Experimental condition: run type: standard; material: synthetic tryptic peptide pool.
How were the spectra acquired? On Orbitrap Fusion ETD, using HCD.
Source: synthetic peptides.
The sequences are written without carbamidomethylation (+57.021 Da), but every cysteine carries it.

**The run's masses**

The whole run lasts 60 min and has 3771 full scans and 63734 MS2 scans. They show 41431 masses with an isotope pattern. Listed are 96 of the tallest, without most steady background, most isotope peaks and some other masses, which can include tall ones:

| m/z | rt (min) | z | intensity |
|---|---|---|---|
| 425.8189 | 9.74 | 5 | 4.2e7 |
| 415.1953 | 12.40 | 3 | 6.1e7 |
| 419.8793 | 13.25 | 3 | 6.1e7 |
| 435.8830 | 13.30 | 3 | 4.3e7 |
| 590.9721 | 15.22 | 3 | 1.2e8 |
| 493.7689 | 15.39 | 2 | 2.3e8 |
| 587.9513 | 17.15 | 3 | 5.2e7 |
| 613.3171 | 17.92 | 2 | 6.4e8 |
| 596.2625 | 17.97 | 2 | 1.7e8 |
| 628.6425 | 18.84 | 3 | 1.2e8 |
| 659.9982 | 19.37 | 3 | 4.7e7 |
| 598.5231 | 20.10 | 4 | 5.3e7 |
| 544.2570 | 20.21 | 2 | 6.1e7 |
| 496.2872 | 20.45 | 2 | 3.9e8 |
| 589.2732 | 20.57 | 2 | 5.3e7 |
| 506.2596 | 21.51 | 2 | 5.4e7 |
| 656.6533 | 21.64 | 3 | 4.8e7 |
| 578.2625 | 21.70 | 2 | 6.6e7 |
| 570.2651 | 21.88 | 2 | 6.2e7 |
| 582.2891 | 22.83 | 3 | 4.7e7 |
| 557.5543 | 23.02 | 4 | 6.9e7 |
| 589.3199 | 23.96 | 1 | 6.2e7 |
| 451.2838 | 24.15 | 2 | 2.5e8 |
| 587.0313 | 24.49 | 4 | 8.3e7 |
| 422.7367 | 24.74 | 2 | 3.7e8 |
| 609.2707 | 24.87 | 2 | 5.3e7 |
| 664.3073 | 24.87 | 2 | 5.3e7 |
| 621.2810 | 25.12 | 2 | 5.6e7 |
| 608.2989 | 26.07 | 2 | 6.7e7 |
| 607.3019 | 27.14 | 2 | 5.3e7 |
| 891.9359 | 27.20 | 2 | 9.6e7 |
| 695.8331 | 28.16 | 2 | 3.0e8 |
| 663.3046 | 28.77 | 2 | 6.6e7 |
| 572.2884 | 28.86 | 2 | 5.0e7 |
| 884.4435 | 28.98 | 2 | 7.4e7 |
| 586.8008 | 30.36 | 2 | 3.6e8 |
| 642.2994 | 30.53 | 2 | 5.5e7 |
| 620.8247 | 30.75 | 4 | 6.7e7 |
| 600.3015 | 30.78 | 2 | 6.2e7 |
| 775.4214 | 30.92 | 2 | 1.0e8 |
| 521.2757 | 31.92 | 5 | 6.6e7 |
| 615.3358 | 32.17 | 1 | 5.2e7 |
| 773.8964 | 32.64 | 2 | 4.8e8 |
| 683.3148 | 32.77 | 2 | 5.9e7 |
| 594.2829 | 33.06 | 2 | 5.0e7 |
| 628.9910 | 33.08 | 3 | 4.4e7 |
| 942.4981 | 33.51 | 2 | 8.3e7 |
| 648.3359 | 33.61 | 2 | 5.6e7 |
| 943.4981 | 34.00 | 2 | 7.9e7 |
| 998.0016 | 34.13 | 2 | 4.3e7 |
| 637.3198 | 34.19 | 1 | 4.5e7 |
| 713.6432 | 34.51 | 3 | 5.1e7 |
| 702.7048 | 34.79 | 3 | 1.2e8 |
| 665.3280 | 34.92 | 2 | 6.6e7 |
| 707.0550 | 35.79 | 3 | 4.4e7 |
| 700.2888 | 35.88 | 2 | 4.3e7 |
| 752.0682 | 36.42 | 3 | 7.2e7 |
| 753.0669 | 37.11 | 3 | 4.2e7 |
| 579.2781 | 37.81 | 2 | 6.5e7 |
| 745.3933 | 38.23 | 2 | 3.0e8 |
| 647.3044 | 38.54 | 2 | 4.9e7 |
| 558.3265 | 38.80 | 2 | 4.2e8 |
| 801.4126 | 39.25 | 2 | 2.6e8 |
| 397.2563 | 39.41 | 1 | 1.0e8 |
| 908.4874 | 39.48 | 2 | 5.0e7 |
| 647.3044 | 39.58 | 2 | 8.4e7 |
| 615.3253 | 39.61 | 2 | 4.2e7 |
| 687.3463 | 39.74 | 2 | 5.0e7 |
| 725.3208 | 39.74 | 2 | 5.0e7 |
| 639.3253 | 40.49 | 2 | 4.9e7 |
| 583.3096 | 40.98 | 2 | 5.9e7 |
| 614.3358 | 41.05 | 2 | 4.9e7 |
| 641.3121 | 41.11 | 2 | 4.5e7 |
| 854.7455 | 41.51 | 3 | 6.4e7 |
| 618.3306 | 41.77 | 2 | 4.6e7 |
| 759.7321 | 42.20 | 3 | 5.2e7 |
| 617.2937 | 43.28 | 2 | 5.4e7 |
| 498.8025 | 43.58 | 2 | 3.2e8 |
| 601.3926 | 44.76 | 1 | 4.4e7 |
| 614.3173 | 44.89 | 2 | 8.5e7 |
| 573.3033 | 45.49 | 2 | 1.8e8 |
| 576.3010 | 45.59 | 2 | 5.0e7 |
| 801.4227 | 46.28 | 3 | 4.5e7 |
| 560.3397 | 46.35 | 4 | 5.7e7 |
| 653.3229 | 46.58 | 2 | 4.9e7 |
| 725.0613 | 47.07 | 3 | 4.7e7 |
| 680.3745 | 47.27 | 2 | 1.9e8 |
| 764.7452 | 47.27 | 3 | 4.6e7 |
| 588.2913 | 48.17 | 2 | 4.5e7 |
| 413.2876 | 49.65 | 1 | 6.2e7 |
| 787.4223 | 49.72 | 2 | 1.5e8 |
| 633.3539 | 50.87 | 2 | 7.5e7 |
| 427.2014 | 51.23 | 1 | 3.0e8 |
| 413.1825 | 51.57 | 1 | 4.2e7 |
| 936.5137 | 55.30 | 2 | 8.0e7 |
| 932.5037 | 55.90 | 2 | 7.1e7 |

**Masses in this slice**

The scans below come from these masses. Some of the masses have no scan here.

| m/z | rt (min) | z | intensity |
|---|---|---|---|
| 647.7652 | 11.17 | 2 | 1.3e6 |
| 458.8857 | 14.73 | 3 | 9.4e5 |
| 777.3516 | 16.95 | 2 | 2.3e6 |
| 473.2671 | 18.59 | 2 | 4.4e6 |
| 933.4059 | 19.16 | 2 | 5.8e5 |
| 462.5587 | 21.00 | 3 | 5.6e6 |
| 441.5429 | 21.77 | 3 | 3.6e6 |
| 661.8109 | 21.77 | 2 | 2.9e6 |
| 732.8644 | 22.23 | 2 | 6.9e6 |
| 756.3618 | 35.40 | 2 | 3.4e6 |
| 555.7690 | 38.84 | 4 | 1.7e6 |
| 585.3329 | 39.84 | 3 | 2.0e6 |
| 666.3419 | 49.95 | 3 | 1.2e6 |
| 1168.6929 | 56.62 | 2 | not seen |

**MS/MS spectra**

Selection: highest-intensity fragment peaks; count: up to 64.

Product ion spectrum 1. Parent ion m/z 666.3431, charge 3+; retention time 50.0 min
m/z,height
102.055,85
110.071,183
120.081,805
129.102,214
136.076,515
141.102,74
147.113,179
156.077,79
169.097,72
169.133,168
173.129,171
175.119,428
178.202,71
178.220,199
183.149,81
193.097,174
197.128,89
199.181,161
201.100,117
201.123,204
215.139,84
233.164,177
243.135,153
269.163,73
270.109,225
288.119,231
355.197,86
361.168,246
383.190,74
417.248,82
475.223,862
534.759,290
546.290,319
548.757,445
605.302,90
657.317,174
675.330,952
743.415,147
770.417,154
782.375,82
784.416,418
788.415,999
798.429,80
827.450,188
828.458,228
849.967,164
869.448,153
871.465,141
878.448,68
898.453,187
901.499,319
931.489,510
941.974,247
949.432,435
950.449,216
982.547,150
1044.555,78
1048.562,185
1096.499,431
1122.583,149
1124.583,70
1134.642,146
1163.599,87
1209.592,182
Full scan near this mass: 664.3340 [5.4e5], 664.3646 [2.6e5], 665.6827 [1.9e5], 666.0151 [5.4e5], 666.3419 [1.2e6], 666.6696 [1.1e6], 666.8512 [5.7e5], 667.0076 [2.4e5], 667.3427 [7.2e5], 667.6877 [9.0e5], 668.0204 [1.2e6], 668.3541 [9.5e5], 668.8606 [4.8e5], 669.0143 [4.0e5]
Assignments: 175.12 -> y1 +R, 417.25 -> y3 +IE, 546.29 -> y4 +E, 675.33 -> y5 +E, 788.42 -> y6 +I, 901.50 -> y7 +L, 1048.56 -> y8 +F, 1163.60 -> y9 +D, 169.10 -> b2 +PA, 361.17 -> b7++, 949.43 -> b9 +ID, 475.22 -> b9++, 1096.50 -> b10 +F, 548.76 -> b10++, 1209.59 -> b11 +L, 605.30 -> b11++, 657.32 -> y5-H2O, 770.42 -> y6-H2O, 941.97 -> y16-NH3++, 782.38 -> b14-NH3++, 141.10 -> a2, 215.14 -> int IE-CO, 243.14 -> int IE, 102.06 -> immonium E, 110.07 -> immonium H, 120.08 -> immonium F, 950.45 -> b9 isotope
Best candidate: PAATHQDIDFLIEEIER
Conf.: 0.90
Other contenders: none close

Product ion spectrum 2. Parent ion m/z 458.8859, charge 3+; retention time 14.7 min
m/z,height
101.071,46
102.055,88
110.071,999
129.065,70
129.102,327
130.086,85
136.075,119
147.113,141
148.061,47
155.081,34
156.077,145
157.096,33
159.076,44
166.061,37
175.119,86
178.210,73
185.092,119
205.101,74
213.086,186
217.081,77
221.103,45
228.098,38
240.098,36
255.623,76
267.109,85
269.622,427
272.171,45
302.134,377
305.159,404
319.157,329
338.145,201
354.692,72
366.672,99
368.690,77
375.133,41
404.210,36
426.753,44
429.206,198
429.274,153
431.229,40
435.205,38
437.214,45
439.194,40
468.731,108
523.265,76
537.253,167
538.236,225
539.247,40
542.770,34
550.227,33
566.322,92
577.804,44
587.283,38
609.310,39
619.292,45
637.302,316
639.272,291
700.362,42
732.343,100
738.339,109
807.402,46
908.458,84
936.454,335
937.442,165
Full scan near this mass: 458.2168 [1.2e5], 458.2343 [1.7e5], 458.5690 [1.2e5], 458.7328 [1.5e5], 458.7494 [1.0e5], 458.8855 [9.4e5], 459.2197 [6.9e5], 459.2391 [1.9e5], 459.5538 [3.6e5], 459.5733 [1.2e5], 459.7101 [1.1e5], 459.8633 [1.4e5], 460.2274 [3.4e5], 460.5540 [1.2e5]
Assignments: 302.13 -> y3 +PDA, 439.19 -> y4 +H, 639.27 -> y6 +AE, 738.34 -> y7 +V, 619.29 -> y11++, 205.10 -> b3++ +HRD, 538.24 -> b4 +E, 269.62 -> b4++, 637.30 -> b5 +V, 319.16 -> b5++, 368.69 -> b6++ +V, 807.40 -> b7 +A, 404.21 -> b7++, 936.45 -> b8 +E, 468.73 -> b8++, 537.25 -> b9++ +H, 550.23 -> y5-H2O, 609.31 -> a5, 908.46 -> a8, 185.09 -> int PD-CO, 213.09 -> int PD, 267.11 -> int EH, 338.15 -> int AEH, 435.21 -> int AEHP, 437.21 -> int VAEH, 102.06 -> immonium E, 110.07 -> immonium H, 539.25 -> b4 isotope, 937.44 -> b8 isotope
Best candidate: HRDEVVAEHPDA
Conf.: 0.99
Other contenders: none close

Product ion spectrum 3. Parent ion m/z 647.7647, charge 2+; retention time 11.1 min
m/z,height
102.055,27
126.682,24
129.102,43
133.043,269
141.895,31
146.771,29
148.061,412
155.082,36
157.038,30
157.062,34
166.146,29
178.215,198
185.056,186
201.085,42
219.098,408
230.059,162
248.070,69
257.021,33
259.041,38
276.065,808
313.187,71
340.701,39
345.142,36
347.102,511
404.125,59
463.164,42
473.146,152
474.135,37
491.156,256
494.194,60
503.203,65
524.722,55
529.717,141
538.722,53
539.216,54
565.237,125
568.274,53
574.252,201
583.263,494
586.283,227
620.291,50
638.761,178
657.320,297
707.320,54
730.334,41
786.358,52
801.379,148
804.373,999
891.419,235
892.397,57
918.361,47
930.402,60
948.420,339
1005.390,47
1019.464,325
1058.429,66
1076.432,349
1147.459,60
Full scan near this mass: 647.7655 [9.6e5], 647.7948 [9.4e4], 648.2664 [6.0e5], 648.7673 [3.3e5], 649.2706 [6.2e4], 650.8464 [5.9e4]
Assignments: 148.06 -> y1 +E, 219.10 -> y2 +A, 620.29 -> y6, 707.32 -> y7 +S, 804.37 -> y8 +P, 948.42 -> y10 +GS, 1019.46 -> y11 +A, 276.07 -> b2 +CD, 347.10 -> b3 +A, 404.13 -> b4 +G, 491.16 -> b5 +S, 918.36 -> b9, 1005.39 -> b10 +S, 503.20 -> b10++, 1076.43 -> b11 +A, 538.72 -> b11++, 1147.46 -> b12 +A, 201.09 -> y2-H2O, 786.36 -> y8-H2O, 473.15 -> b5-H2O, 494.19 -> b10-H2O++, 1058.43 -> b11-H2O, 529.72 -> b11-H2O++, 565.24 -> b12-H2O++, 133.04 -> a1, 248.07 -> a2, 463.16 -> a5, 638.76 -> parent-H2O++, 313.19 -> int PSK, 345.14 -> int DSAA, 586.28 -> int PSKDSA, 102.06 -> immonium E, 539.22 -> b11++ isotope
Best candidate: CDAGSPSKDSAAE
Conf.: 0.99
Other contenders: none close

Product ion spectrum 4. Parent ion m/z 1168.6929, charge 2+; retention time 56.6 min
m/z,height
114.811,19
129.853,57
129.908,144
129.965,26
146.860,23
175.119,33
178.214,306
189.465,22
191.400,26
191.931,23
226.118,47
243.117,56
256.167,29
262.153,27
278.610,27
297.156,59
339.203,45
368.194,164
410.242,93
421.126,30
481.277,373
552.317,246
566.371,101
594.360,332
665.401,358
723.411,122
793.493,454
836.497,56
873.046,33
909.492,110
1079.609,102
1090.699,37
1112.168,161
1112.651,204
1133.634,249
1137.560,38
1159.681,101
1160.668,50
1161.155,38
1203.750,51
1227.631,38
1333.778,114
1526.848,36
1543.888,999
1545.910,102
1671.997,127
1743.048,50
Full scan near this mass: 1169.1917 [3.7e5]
Assignments: 175.12 -> y1 +R, 262.15 -> y2 +S, 1133.63 -> y10, 1333.78 -> y12 +SI, 1543.89 -> y14 +PI, 1672.00 -> y15 +K, 836.50 -> y15++, 1743.05 -> y16 +A, 1112.17 -> y21++, 339.20 -> b3 +IPQ, 410.24 -> b4 +A, 481.28 -> b5 +A, 594.36 -> b6 +L, 665.40 -> b7 +A, 793.49 -> b8 +K, 1090.70 -> b11 +PIS, 1203.75 -> b12 +I, 1526.85 -> y14-NH3, 566.37 -> a6, 1159.68 -> parent-H2O++, 226.12 -> int PQ, 256.17 -> int AAL, 297.16 -> int PQA, 368.19 -> int PQAA, 552.32 -> int PQAALA
Best candidate: IPQAALAKPISIPTNLVSLFSR
Conf.: 0.99
Other contenders: none close

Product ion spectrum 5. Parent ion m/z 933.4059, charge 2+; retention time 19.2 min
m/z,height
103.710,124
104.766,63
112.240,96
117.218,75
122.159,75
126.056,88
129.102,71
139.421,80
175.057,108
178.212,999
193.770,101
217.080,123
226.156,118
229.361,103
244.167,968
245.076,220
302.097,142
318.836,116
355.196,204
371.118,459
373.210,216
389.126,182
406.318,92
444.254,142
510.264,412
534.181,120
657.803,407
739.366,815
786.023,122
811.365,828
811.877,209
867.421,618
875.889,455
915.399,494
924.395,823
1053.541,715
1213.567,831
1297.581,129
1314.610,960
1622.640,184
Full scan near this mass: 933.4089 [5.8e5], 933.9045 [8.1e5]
Assignments: 244.17 -> y2 +PK, 373.21 -> y3 +E, 510.26 -> y4 +H, 739.37 -> y6 +TQ, 867.42 -> y7 +Q, 1053.54 -> y9 +SV, 1213.57 -> y10 +C, 1314.61 -> y11 +T, 657.80 -> y11++, 811.37 -> y14++ +GSY, 875.89 -> y15++ +E, 245.08 -> b2 +DE, 302.10 -> b3 +G, 389.13 -> b4 +S, 1622.64 -> b14, 129.10 -> y1-H2O, 226.16 -> y2-H2O, 355.20 -> y3-H2O, 1297.58 -> y11-NH3, 371.12 -> b4-H2O, 534.18 -> b5-H2O, 217.08 -> a2, 924.40 -> parent-H2O++, 811.88 -> y14++ isotope
Best candidate: DEGSYTCSVQTQHEPK
Conf.: 0.99
Other contenders: none close

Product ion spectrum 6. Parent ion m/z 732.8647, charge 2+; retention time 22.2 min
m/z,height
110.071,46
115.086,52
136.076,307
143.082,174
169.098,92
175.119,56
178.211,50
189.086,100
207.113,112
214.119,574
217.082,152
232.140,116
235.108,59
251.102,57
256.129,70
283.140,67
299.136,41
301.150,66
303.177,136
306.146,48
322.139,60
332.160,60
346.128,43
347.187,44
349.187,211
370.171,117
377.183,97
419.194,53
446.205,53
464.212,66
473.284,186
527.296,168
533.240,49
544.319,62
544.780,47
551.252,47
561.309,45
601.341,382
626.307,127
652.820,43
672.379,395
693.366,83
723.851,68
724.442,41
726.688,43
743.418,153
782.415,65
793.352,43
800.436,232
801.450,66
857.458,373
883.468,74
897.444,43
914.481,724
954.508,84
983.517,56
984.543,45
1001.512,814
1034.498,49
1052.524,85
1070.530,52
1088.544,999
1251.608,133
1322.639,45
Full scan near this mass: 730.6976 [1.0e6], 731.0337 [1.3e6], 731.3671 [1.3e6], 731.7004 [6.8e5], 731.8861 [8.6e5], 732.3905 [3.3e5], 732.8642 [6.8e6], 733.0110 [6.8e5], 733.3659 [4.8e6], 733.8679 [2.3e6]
Assignments: 175.12 -> y1 +R, 232.14 -> y2 +G, 303.18 -> y3 +A, 473.28 -> y5 +GL, 544.32 -> y6 +A, 601.34 -> y7 +G, 672.38 -> y8 +A, 743.42 -> y9 +A, 800.44 -> y10 +G, 857.46 -> y11 +G, 914.48 -> y12 +G, 1001.51 -> y13 +S, 1088.54 -> y14 +S, 544.78 -> y14++, 1251.61 -> y15 +Y, 626.31 -> y15++, 1322.64 -> y16 +A, 143.08 -> b2 +AA, 214.12 -> b3 +A, 377.18 -> b4 +Y, 464.21 -> b5 +S, 551.25 -> b6 +S, 793.35 -> b10, 527.30 -> y6-NH3, 1070.53 -> y14-H2O, 652.82 -> y16-H2O++, 446.21 -> b5-H2O, 533.24 -> b6-H2O, 115.09 -> a2, 349.19 -> a4, 723.85 -> parent-H2O++, 207.11 -> int AY-CO, 235.11 -> int AY, 251.10 -> int YS, 306.15 -> int AAY, 322.14 -> int AYS, 136.08 -> immonium Y, 801.45 -> y10 isotope
Best candidate: AAAYSSGGGAAGAGLAGR
Conf.: 0.99
Other contenders: none close

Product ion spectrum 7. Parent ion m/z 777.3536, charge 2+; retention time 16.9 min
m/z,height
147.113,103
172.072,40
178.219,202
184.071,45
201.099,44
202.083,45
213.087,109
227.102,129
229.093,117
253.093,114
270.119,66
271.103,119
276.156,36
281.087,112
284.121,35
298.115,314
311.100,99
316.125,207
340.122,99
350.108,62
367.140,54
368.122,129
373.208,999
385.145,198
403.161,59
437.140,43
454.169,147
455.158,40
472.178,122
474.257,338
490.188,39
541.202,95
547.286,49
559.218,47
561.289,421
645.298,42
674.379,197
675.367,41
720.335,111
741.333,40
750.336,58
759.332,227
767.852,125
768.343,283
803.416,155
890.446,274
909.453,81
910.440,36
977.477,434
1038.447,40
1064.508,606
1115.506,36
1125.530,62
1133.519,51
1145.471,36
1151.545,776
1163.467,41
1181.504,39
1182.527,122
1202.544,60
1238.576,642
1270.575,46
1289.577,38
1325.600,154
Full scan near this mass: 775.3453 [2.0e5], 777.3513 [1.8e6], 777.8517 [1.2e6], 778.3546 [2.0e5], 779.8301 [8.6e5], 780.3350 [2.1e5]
Assignments: 147.11 -> y1 +K, 276.16 -> y2 +E, 373.21 -> y3 +P, 474.26 -> y4 +T, 561.29 -> y5 +S, 674.38 -> y6 +L, 803.42 -> y7 +E, 890.45 -> y8 +S, 977.48 -> y9 +S, 1064.51 -> y10 +S, 1151.55 -> y11 +S, 1238.58 -> y12 +S, 1325.60 -> y13 +S, 720.34 -> y15++ +GG, 172.07 -> b3 +GGG, 229.09 -> b4 +G, 316.13 -> b5 +S, 403.16 -> b6 +S, 490.19 -> b7 +S, 1181.50 -> b14, 1133.52 -> y11-H2O, 298.12 -> b5-H2O, 385.15 -> b6-H2O, 472.18 -> b7-H2O, 559.22 -> b8-H2O, 1163.47 -> b14-H2O, 201.10 -> a4, 768.34 -> parent-H2O++, 184.07 -> int GGS-H2O, 202.08 -> int GGS, 227.10 -> int PE
Best candidate: GGGGSSSSSSELSTPEK
Conf.: 0.99
Other contenders: none close

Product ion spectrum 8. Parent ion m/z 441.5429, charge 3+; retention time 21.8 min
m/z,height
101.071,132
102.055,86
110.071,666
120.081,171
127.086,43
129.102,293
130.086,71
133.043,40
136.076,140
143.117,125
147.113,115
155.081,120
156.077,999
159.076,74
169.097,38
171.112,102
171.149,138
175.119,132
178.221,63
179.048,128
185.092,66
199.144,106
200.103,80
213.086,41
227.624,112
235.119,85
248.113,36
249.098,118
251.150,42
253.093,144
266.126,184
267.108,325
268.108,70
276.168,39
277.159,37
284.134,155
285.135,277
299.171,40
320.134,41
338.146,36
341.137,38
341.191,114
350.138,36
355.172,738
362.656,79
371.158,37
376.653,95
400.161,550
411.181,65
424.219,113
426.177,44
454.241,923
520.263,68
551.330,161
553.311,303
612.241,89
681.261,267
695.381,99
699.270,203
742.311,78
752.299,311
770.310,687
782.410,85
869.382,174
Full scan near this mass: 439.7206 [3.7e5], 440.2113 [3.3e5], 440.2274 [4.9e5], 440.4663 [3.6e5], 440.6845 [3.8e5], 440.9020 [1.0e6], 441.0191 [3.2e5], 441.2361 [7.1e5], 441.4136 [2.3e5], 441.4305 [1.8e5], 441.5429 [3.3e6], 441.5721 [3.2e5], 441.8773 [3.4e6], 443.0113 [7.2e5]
Assignments: 156.08 -> y1 +H, 284.13 -> y2 +Q, 355.17 -> y3 +A, 454.24 -> y4 +V, 227.62 -> y4++, 553.31 -> y5 +V, 277.16 -> y5++, 285.14 -> b2 +FH, 400.16 -> b3 +D, 612.24 -> b5 +PD, 699.27 -> b6 +S, 350.14 -> b6++, 770.31 -> b7 +A, 869.38 -> b8 +V, 266.13 -> y2-H2O, 267.11 -> y2-NH3, 338.15 -> y3-NH3, 681.26 -> b6-H2O, 341.14 -> b6-H2O++, 752.30 -> b7-H2O, 376.65 -> b7-H2O++, 742.31 -> a7, 143.12 -> int AV-CO, 159.08 -> int SA, 171.11 -> int AV, 171.15 -> int VV-CO, 185.09 -> int DP-CO, 199.14 -> int VV, 200.10 -> int AQ, 213.09 -> int DP, 253.09 -> int HD, 299.17 -> int VAQ, 371.16 -> int PDSA, 101.07 -> immonium Q, 110.07 -> immonium H, 120.08 -> immonium F, 268.11 -> y2-NH3 isotope
Best candidate: FHDPDSAVVAQH
Conf.: 0.99
Other contenders: none close

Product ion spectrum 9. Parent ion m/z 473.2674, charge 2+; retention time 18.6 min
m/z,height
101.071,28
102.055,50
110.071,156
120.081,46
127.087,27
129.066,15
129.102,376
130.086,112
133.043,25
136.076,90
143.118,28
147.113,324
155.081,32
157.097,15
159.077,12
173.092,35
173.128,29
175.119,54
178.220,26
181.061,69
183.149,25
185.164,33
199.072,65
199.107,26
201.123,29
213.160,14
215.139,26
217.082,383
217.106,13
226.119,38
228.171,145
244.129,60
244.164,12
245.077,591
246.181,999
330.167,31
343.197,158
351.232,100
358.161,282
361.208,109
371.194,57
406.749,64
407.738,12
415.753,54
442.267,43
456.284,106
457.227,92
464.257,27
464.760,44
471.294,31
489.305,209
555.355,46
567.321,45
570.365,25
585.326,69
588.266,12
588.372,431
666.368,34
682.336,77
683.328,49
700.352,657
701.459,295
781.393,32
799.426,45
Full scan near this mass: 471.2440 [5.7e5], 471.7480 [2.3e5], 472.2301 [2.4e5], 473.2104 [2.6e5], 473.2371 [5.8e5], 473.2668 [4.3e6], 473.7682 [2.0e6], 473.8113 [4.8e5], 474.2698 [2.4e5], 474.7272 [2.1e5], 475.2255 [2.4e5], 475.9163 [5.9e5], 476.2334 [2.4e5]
Assignments: 147.11 -> y1 +K, 246.18 -> y2 +V, 361.21 -> y3 +D, 489.31 -> y4 +K, 588.37 -> y5 +V, 701.46 -> y6 +I, 351.23 -> y6++, 415.75 -> y7++ +E, 245.08 -> b2 +DE, 358.16 -> b3 +I, 457.23 -> b4 +V, 585.33 -> b5 +K, 700.35 -> b6 +D, 799.43 -> b7 +V, 129.10 -> y1-H2O, 130.09 -> y1-NH3, 228.17 -> y2-H2O, 343.20 -> y3-H2O, 471.29 -> y4-H2O, 570.37 -> y5-H2O, 406.75 -> y7-H2O++, 682.34 -> b6-H2O, 683.33 -> b6-NH3, 217.08 -> a2, 330.17 -> a3, 464.26 -> parent-H2O++, 185.16 -> int IV-CO, 213.16 -> int IV, 244.13 -> int KD, 442.27 -> int VKDV, 456.28 -> int IVKD, 102.06 -> immonium E
Best candidate: DEIVKDVK
Conf.: 0.99
Other contenders: none close

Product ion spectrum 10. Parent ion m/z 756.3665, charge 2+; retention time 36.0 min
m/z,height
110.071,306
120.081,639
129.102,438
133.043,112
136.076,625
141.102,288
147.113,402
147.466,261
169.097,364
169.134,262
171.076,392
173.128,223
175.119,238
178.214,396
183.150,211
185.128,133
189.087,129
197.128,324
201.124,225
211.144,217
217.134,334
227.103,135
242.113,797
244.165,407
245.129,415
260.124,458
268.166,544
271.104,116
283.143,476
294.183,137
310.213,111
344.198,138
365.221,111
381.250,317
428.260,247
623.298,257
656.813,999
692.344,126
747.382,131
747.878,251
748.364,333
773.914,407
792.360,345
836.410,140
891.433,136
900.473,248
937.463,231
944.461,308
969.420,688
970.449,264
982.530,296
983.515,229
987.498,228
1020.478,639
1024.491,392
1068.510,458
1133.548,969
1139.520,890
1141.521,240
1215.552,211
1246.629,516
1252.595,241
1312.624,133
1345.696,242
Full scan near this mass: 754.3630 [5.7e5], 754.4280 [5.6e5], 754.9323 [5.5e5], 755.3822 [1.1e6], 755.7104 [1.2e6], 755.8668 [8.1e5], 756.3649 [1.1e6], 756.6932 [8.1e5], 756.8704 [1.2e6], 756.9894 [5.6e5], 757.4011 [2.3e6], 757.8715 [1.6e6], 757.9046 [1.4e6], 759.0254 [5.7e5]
Assignments: 147.11 -> y1 +K, 294.18 -> y2 +F, 365.22 -> y3 +A, 623.30 -> y5 +EE, 836.41 -> y7 +NV, 937.46 -> y8 +T, 1024.49 -> y9 +S, 1139.52 -> y10 +D, 1252.60 -> y11 +L, 189.09 -> b2 +TS, 260.12 -> b3 +A, 129.10 -> y1-H2O, 171.08 -> b2-H2O, 242.11 -> b3-H2O, 120.08 -> immonium F
Best candidate: TSALDSTNVEEAFK
Conf.: 0.99
Other contenders: none close

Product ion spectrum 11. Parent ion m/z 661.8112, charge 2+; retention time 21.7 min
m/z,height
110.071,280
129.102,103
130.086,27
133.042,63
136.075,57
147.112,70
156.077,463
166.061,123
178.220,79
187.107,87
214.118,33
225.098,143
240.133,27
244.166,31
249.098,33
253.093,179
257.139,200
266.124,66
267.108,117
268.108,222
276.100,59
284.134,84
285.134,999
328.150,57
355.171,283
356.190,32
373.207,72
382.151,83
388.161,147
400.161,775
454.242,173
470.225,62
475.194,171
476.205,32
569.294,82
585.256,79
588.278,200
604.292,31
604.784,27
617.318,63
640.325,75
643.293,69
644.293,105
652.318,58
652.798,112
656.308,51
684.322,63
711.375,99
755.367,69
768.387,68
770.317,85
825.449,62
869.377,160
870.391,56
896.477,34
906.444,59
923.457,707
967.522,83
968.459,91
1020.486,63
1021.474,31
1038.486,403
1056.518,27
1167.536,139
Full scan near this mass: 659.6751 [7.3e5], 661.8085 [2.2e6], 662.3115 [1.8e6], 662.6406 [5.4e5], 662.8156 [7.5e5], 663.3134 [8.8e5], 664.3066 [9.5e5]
The same neutral mass as scan 8, in a different charge state and at about the same time. Shared peaks include that scan's b2, b3, b7, b8, y1, y2, y3 and y4.
Assignments: 156.08 -> y1 +H, 284.13 -> y2 +Q, 355.17 -> y3 +A, 454.24 -> y4 +V, 711.38 -> y7 +SAV, 356.19 -> y7++, 923.46 -> y9 +PD, 1038.49 -> y10 +D, 588.28 -> y11++ +H, 285.13 -> b2 +FH, 400.16 -> b3 +D, 770.32 -> b7, 869.38 -> b8 +V, 968.46 -> b9 +V, 1167.54 -> b11 +AQ, 266.12 -> y2-H2O, 267.11 -> y2-NH3, 906.44 -> y9-NH3, 1020.49 -> y10-H2O, 382.15 -> b3-H2O, 1021.47 -> b10-H2O, 257.14 -> a2, 652.80 -> parent-H2O++, 225.10 -> int HD-CO, 253.09 -> int HD, 470.23 -> int PDSAV, 569.29 -> int PDSAVV, 110.07 -> immonium H, 870.39 -> b8 isotope
Best candidate: FHDPDSAVVAQH
Conf.: 0.99
Other contenders: none close

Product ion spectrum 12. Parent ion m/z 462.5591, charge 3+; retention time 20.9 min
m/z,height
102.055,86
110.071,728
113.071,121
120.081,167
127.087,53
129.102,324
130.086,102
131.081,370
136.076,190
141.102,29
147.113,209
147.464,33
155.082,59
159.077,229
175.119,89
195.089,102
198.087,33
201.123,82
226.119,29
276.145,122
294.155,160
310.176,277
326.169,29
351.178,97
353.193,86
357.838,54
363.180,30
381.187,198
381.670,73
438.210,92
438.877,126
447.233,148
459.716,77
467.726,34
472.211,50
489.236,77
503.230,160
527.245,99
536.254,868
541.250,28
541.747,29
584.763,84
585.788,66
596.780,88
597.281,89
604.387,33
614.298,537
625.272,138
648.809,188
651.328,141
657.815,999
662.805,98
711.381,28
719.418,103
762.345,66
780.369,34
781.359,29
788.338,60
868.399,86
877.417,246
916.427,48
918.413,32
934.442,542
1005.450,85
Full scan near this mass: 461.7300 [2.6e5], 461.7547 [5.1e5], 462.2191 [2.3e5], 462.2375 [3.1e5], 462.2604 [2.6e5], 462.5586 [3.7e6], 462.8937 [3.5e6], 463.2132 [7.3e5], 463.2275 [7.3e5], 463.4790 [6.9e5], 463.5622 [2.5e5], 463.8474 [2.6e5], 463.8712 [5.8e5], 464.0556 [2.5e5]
Assignments: 147.11 -> y1 +K, 310.18 -> y2 +Y, 447.23 -> y3 +H, 651.33 -> y5 +GF, 326.17 -> y5++, 780.37 -> y6 +E, 877.42 -> y7 +P, 934.44 -> y8 +G, 467.73 -> y8++, 536.25 -> y9++ +H, 585.79 -> y10++ +V, 614.30 -> y11++ +G, 657.82 -> y12++ +S, 438.88 -> y12+++, 159.08 -> b2 +AS, 129.10 -> y1-H2O, 130.09 -> y1-NH3, 916.43 -> y8-H2O, 527.25 -> y9-H2O++, 648.81 -> y12-H2O++, 198.09 -> b3-H2O, 131.08 -> a2, 127.09 -> int GP-CO, 155.08 -> int GP, 195.09 -> int HG, 294.16 -> int GVH, 351.18 -> int GVHG, 381.19 -> int SGVH, 102.06 -> immonium E, 110.07 -> immonium H, 120.08 -> immonium F, 136.08 -> immonium Y, 781.36 -> y6 isotope
Best candidate: ASGVHGPEGFHYK
Conf.: 0.99
Other contenders: none close

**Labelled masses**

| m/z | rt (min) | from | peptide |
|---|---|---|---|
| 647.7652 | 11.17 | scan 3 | CDAGSPSKDSAAE |
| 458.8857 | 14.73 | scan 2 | HRDEVVAEHPDA |
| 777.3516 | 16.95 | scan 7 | GGGGSSSSSSELSTPEK |
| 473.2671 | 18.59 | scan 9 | DEIVKDVK |
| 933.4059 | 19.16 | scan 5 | DEGSYTCSVQTQHEPK |
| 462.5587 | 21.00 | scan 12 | ASGVHGPEGFHYK |
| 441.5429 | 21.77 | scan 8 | FHDPDSAVVAQH |
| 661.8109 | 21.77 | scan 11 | FHDPDSAVVAQH |
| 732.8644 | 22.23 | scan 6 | AAAYSSGGGAAGAGLAGR |
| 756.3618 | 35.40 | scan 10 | TSALDSTNVEEAFK |
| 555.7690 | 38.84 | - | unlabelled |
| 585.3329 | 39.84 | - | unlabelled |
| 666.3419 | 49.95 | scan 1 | PAATHQDIDFLIEEIER |
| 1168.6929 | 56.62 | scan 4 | IPQAALAKPISIPTNLVSLFSR |